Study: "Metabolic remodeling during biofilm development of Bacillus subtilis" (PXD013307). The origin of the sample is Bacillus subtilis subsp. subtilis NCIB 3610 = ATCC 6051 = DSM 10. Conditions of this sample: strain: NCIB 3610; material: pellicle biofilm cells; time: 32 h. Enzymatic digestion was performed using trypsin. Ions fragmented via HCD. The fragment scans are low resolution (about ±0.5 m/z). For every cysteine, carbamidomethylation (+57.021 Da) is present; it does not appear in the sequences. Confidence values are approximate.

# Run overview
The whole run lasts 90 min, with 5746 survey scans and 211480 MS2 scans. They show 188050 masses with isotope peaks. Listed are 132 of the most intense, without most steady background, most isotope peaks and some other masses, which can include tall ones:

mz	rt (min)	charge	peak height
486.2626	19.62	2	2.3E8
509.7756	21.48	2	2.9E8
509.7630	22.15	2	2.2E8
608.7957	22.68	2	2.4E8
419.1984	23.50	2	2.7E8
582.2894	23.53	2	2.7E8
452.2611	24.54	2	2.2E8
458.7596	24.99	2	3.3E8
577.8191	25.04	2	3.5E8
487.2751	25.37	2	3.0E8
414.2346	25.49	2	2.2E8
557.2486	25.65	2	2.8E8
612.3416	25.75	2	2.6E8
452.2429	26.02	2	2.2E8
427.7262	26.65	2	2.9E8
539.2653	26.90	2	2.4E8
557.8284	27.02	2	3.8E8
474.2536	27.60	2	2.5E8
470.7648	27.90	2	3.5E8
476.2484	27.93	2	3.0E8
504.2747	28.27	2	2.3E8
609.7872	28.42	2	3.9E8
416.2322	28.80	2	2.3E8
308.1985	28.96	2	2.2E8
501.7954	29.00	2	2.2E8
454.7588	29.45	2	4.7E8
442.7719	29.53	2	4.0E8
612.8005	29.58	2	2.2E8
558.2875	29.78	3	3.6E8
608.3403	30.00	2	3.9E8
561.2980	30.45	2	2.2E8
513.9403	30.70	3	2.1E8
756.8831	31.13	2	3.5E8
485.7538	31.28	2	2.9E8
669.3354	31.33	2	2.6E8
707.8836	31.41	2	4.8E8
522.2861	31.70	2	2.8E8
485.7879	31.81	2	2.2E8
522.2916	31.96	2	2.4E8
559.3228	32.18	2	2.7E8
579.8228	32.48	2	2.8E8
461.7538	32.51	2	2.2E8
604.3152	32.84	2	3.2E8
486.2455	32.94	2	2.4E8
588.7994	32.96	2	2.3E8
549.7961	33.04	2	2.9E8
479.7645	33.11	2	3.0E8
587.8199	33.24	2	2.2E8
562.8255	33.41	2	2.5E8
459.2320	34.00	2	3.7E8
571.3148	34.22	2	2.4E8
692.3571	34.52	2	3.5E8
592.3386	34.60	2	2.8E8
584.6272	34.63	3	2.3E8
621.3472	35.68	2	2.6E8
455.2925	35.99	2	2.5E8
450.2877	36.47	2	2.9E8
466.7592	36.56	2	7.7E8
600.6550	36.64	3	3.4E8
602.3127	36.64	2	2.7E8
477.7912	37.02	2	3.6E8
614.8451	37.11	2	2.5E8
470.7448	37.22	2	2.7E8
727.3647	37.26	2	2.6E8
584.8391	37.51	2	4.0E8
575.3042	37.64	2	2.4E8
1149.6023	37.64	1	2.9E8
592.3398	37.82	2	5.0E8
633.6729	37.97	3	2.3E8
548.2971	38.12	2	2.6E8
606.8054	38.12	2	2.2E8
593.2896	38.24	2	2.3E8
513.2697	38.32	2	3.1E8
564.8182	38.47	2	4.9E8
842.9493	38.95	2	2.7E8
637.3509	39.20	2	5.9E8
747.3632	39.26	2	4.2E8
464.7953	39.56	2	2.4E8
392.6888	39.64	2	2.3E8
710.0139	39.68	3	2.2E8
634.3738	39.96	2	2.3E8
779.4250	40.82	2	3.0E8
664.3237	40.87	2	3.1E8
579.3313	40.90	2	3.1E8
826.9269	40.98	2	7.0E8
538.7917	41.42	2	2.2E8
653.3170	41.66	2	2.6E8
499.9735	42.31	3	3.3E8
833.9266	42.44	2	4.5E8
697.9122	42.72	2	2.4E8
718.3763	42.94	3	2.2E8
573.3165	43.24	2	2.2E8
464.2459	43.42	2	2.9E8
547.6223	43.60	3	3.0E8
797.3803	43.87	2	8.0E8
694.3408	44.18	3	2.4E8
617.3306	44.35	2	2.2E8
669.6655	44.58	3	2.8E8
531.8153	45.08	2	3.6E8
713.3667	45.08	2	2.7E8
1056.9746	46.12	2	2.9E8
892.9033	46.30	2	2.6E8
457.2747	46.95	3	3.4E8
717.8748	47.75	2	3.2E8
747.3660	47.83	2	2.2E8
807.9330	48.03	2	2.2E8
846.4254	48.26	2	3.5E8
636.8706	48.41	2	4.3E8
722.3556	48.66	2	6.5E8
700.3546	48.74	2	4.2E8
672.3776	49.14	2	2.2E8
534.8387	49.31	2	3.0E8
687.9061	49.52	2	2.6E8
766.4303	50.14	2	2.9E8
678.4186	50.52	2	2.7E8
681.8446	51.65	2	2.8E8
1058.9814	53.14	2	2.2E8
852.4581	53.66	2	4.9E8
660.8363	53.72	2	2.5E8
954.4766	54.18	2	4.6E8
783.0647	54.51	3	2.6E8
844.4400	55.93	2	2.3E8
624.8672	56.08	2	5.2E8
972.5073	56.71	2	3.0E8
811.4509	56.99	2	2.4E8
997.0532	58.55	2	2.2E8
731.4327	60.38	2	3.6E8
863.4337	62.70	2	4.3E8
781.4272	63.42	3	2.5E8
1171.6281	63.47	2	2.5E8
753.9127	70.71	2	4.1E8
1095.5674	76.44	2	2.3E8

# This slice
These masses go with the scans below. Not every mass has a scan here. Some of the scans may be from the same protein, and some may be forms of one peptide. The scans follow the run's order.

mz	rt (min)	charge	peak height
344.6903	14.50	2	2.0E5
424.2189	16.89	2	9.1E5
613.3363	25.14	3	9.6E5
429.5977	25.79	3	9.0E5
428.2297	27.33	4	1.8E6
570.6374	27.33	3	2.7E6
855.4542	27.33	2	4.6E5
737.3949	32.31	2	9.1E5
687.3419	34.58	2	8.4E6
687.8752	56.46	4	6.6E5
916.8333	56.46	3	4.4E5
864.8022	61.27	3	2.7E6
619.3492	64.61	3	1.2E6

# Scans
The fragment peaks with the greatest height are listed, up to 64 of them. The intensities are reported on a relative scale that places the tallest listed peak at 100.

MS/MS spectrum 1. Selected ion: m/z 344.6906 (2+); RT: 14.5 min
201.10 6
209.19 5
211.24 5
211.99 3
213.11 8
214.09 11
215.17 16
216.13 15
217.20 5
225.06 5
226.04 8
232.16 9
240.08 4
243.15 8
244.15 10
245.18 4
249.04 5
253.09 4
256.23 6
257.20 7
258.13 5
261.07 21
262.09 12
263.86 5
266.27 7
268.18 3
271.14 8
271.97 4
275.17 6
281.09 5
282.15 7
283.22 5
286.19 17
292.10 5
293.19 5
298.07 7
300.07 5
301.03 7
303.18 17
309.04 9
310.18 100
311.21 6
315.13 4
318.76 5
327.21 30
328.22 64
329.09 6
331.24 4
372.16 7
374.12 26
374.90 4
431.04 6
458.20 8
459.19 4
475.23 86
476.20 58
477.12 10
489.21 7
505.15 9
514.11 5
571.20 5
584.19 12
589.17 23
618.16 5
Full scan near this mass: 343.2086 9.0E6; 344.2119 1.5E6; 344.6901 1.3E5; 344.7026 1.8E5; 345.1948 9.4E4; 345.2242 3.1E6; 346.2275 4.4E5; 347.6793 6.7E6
Rank 1: NVTAAGR
Est. probability: 0.80
Matched peaks: 214.09 b2, 232.16 y2, 298.07 b3-17, 303.18 y3, 315.13 b3, 374.12 y4, 458.20 y5-17, 475.23 y5

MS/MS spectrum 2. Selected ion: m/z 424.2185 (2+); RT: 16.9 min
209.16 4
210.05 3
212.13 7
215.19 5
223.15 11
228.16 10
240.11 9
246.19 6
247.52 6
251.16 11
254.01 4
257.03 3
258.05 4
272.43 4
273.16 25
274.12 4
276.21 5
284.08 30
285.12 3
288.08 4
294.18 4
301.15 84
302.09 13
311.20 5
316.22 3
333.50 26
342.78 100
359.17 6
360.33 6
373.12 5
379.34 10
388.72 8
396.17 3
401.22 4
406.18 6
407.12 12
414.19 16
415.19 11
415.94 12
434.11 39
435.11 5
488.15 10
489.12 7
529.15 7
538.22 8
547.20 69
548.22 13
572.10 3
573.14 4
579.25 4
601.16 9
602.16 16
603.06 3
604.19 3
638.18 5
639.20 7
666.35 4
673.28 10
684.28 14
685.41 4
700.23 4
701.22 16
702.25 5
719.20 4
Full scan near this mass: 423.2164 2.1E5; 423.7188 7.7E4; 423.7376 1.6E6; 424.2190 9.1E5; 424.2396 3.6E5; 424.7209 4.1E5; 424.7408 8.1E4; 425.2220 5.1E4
Rank 1: YHITGEK
Est. probability: 0.99
Matched peaks: 273.16 a2, 276.21 y2, 301.15 b2, 342.78 y6^2, 396.17 b3-18, 414.19 b3, 434.11 y4, 435.11 y4 13C, 547.20 y5, 548.22 y5 13C, 666.35 y6-18, 673.28 a6, 684.28 y6, 685.41 y6 13C, 701.22 b6, 702.25 b6 13C

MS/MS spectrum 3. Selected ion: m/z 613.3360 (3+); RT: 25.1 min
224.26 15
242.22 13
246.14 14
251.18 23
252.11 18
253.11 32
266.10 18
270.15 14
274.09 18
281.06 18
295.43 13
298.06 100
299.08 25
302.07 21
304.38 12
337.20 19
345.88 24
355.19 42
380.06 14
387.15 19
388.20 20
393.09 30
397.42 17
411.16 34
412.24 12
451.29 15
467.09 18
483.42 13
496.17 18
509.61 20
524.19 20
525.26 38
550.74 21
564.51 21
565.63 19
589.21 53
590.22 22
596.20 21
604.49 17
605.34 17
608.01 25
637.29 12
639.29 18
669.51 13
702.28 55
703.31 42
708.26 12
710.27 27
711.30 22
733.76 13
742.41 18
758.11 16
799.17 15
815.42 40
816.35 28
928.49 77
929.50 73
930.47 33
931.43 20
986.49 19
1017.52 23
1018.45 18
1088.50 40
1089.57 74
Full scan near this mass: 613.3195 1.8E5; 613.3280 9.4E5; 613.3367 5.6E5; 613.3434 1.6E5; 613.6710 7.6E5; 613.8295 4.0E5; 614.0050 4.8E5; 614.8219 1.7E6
Rank 1: KIIHDTLSGYANHQIK
Est. probability: 0.99
Matched peaks: 242.22 b2 or y2-18, 304.38 b5^2, 337.20 b3-18, 355.19 b3, 388.20 y3, 411.16 b7^2 or y11^3, 483.42 b9^2, 525.26 y4, 639.29 y5, 710.27 y6, 742.41 y13^2, 799.17 y14^2, 1017.52 y9, 1018.45 y9 13C

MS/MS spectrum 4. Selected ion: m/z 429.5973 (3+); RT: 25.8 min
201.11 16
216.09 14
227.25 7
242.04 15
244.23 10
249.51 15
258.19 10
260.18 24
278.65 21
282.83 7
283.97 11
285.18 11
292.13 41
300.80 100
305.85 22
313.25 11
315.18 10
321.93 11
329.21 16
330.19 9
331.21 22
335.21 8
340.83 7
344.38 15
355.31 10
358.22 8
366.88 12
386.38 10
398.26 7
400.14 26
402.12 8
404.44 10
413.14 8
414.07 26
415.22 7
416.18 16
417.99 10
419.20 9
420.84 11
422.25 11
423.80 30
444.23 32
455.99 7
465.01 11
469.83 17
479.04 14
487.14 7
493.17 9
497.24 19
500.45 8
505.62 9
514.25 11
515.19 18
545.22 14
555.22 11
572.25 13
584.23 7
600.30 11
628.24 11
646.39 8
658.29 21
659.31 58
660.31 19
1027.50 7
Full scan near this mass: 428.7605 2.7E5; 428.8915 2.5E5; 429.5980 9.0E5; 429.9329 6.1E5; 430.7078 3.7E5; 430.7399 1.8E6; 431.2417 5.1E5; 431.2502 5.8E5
Rank 1: RKETLSQLAIK
Est. probability: 0.99
Matched peaks: 258.19 b4^2, 260.18 y2, 285.18 b2, 331.21 y3, 358.22 b6^2, 413.14 b7-18^2, 414.07 b3, 415.22 b3 13C, 422.25 b7^2, 423.80 precursor-18^3, 444.23 y4, 469.83 b8-18^2, 479.04 b8^2, 487.14 a4, 497.24 b4-18, 514.25 b9^2, 515.19 b4, 555.22 y5-17, 572.25 y5, 628.24 b5, 659.31 y6, 660.31 y6 13C, 1027.50 b9

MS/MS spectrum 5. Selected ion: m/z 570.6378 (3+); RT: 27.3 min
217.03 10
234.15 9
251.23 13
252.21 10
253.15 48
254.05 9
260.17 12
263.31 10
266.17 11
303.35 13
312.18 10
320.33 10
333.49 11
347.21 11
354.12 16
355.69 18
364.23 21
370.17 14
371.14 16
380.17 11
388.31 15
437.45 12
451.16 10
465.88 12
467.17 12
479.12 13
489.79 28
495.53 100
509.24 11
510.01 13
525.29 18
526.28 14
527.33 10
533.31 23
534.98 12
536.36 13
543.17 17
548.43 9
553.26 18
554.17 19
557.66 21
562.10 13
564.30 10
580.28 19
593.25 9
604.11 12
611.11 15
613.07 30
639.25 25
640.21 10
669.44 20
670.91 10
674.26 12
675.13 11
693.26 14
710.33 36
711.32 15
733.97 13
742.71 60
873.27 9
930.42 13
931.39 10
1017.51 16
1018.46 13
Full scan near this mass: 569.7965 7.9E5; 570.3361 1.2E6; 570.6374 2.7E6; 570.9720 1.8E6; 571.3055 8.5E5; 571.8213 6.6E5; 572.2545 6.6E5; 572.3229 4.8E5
Relative to scan 3, this peptide measures about 128.09 Da lighter. The peaks in common include that scan's y3, y4, y5, y6, y9 and y13^2.
Rank 1: IIHDTLSGYANHQIK
Est. probability: 0.99
Matched peaks: 260.17 y2, 263.31 y4^2, 320.33 y5^2, 347.21 b6^2 or b3-17, 355.69 y6^2, 364.23 b3, 388.31 y3, 437.45 y7^2, 465.88 y8^2, 495.53 y13^3, 509.24 y9^2, 525.29 y4, 536.36 b10^2, 580.28 b5, 593.25 b11^2, 639.25 y5, 640.21 y5 13C, 710.33 y6, 711.32 y6 13C, 742.71 y13^2, 930.42 y8, 931.39 y8 13C, 1017.51 y9

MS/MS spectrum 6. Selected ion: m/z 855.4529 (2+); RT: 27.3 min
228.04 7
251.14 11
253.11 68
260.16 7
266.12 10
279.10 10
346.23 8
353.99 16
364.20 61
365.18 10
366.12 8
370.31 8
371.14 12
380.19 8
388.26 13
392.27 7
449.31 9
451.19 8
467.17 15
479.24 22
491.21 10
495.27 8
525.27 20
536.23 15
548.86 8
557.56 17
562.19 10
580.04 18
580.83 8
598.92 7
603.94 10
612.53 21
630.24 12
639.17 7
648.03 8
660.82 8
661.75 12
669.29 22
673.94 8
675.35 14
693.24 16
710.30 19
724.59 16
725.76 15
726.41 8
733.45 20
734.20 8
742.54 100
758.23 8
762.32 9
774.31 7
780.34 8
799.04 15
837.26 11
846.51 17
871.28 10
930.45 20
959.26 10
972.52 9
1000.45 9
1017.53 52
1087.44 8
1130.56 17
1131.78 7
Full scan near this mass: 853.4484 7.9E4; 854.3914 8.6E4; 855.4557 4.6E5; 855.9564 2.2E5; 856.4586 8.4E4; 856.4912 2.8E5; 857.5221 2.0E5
Same neutral mass as scan 5, in a different charge state and at about the same time. Shared peaks include that scan's b3, y2, y3, y4, y6, y8, y9 and y13^2.
Rank 1: IIHDTLSGYANHQIK
Est. probability: 0.99
Matched peaks: 260.16 y2, 346.23 b3-18, 364.20 b3, 365.18 b3 13C, 370.31 y3-18, 388.26 y3, 451.19 a4, 479.24 b4, 525.27 y4, 562.19 b5-18, 673.94 y12^2, 675.35 b6-18, 693.24 b6 or y6-17, 710.30 y6, 742.54 y13^2, 762.32 b7-18, 780.34 b7, 799.04 y14^2, 846.51 precursor-18^2, 930.45 y8, 972.52 a9, 1000.45 b9, 1017.53 y9, 1130.56 y10

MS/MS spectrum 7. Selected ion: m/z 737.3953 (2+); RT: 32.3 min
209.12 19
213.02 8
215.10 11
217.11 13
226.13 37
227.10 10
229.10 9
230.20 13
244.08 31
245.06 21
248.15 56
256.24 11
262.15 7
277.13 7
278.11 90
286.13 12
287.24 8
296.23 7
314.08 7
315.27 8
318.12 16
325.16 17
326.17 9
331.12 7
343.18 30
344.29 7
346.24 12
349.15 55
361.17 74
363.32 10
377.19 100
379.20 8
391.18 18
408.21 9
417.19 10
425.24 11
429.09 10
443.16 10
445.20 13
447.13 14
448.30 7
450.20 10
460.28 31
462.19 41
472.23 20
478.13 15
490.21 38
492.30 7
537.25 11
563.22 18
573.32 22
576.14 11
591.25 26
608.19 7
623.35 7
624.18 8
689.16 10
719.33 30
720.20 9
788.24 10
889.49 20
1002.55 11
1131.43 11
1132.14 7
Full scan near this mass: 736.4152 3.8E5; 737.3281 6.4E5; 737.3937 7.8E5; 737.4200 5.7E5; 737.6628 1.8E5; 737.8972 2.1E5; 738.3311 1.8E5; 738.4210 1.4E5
Rank 1: DKVEITVIEEGNK
Est. probability: 0.99
Matched peaks: 226.13 b2-18, 244.08 b2, 315.27 a3, 318.12 y3, 325.16 b3-18, 343.18 b3, 445.20 y8^2, 447.13 y4, 472.23 b4, 576.14 y5, 788.24 y7, 889.49 y8, 1002.55 y9, 1131.43 y10

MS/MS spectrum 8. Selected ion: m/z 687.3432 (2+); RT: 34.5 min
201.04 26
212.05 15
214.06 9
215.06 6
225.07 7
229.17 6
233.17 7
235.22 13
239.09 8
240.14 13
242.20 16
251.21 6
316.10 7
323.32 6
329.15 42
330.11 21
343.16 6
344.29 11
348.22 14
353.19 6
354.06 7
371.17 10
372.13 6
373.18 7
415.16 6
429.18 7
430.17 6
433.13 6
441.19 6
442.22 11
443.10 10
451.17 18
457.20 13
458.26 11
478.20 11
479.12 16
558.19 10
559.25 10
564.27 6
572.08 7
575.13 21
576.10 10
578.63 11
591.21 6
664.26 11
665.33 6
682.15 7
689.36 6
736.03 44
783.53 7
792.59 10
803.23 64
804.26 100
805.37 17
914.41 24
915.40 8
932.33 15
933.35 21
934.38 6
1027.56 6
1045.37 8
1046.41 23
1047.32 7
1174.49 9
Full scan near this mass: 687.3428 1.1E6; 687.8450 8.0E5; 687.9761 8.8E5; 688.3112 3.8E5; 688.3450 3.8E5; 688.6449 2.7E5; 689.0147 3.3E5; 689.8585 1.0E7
Rank 1: SIQLEPMPSSER
Est. probability: 0.99
Matched peaks: 201.04 b2, 329.15 b3, 373.18 y3-18, 442.22 b4, 478.20 y4, 558.19 y5-17, 575.13 y5, 576.10 y5 13C, 803.23 y7, 914.41 y8-18, 915.40 y8-18 13C, 932.33 y8, 1027.56 y9-18, 1045.37 y9

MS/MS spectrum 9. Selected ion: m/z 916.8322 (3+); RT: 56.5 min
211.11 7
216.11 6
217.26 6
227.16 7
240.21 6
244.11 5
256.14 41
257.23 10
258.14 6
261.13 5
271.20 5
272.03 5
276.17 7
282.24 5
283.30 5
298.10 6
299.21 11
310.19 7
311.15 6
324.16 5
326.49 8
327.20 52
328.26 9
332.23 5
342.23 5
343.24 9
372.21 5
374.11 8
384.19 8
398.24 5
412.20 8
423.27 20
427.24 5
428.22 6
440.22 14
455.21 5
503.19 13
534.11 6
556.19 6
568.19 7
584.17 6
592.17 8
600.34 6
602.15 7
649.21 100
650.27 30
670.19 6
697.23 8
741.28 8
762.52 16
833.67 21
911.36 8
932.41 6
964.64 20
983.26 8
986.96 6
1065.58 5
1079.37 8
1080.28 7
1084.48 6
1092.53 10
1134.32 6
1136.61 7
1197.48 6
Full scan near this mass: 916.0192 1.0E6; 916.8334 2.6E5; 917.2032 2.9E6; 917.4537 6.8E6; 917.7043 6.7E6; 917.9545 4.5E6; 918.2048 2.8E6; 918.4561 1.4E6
Rank 1: RGQTLNALETLTQLALNRYPGQYK
Est. probability: 0.99
Matched peaks: 310.19 y2, 324.16 b3-18, 342.23 b3, 556.19 b5, 592.17 y5, 741.28 b7, 911.36 y7, 1084.48 b10, 1197.48 b11

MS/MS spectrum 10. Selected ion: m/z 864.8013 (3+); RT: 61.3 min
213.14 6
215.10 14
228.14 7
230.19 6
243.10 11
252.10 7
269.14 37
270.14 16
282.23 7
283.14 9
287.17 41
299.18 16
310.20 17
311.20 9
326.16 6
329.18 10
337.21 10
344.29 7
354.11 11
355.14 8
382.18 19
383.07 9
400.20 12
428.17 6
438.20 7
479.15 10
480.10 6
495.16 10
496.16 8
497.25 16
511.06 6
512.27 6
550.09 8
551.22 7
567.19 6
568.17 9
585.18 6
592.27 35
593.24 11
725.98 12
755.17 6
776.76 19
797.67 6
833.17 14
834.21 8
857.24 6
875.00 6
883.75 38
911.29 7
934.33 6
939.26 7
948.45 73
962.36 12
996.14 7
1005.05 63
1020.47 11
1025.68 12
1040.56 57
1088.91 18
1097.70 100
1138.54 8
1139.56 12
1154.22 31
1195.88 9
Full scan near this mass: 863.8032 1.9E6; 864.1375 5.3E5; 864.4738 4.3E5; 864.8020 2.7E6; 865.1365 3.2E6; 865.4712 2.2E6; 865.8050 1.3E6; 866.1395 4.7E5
Compared with scan 9, this peptide measures about 156.09 Da lighter. Recurring here: that scan's y2 and y5. Shifted by that mass: scan 9's b5 to 400.20 (b4 here), b7 to 585.18 (b6 here).
Rank 1: GQTLNALETLTQLALNRYPGQYK
Est. probability: 0.99
Matched peaks: 269.14 b3-18, 287.17 b3, 310.20 y2, 382.18 b4-18, 400.20 b4, 438.20 y3, 495.16 y4, 497.25 b5-17, 585.18 b6, 592.27 y5, 593.24 y5 13C, 725.98 y12^2, 776.76 y13^2, 833.17 y14^2, 883.75 y15^2, 948.45 y16^2, 1025.68 y8, 1040.56 y18^2 or b19-18^2, 1138.54 y9

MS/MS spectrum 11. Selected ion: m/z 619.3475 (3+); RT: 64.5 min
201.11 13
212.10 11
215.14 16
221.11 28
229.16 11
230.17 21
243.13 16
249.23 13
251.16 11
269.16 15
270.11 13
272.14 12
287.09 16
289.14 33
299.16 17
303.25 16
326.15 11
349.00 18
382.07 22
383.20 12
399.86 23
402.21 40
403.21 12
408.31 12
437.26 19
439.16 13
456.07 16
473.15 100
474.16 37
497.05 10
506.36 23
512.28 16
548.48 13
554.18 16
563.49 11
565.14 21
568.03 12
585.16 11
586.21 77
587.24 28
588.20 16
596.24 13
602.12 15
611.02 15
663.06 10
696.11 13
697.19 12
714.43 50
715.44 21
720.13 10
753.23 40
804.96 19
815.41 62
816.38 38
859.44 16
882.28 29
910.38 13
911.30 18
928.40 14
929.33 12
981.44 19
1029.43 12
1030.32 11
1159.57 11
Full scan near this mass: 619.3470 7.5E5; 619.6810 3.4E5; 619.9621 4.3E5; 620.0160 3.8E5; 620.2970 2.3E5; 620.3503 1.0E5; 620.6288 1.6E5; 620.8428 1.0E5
Relative to scan 10, the neutral mass is about 736.36 Da lighter. Shared peaks include scan 10's b3 and b6. Moved by the same mass, divided by the ion's charge: that scan's y8 to 289.14 (y2 here), y9 to 402.21 (y3 here), y13^2 to 408.31 (y7^2 here).
Rank 1: GQTLNALETLTQLALNR
Est. probability: 0.99
Matched peaks: 269.16 b3-18, 287.09 b3, 289.14 y2, 382.07 b4-18, 402.21 y3, 403.21 y3 13C, 408.31 y7^2, 473.15 y4, 474.16 y4 13C, 585.16 b6, 586.21 y5, 587.24 y5 13C, 714.43 y6, 715.44 y6 13C, 815.41 y7, 816.38 y7 13C, 928.40 b9 or y8, 1029.43 y9

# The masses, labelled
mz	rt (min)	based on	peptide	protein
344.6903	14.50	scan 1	NVTAAGR (uncertain)	khpB, if the peptide is right
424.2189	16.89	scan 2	YHITGEK	khpB
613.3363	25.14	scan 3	KIIHDTLSGYANHQIK	khpB
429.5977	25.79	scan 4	RKETLSQLAIK	khpB
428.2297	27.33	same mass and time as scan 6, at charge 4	IIHDTLSGYANHQIK	khpB
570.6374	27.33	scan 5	IIHDTLSGYANHQIK	khpB
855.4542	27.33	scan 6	IIHDTLSGYANHQIK	khpB
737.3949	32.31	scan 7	DKVEITVIEEGNK	khpB
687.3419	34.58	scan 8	SIQLEPMPSSER	khpB
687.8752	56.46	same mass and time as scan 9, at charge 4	RGQTLNALETLTQLALNRYPGQYK	khpB
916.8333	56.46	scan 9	RGQTLNALETLTQLALNRYPGQYK	khpB
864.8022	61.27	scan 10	GQTLNALETLTQLALNRYPGQYK	khpB
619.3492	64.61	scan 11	GQTLNALETLTQLALNR	khpB

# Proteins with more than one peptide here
- Scans 2, 3, 4, 5, 6, 7, 8, 9, 10 and 11: 9 peptides of RNA-binding protein KhpB (khpB, Q01620). These scans cover residues 27-39, 92-98, 106-129, 142-152 and 163-190 of its 208 residues. Scan 1 may belong here too.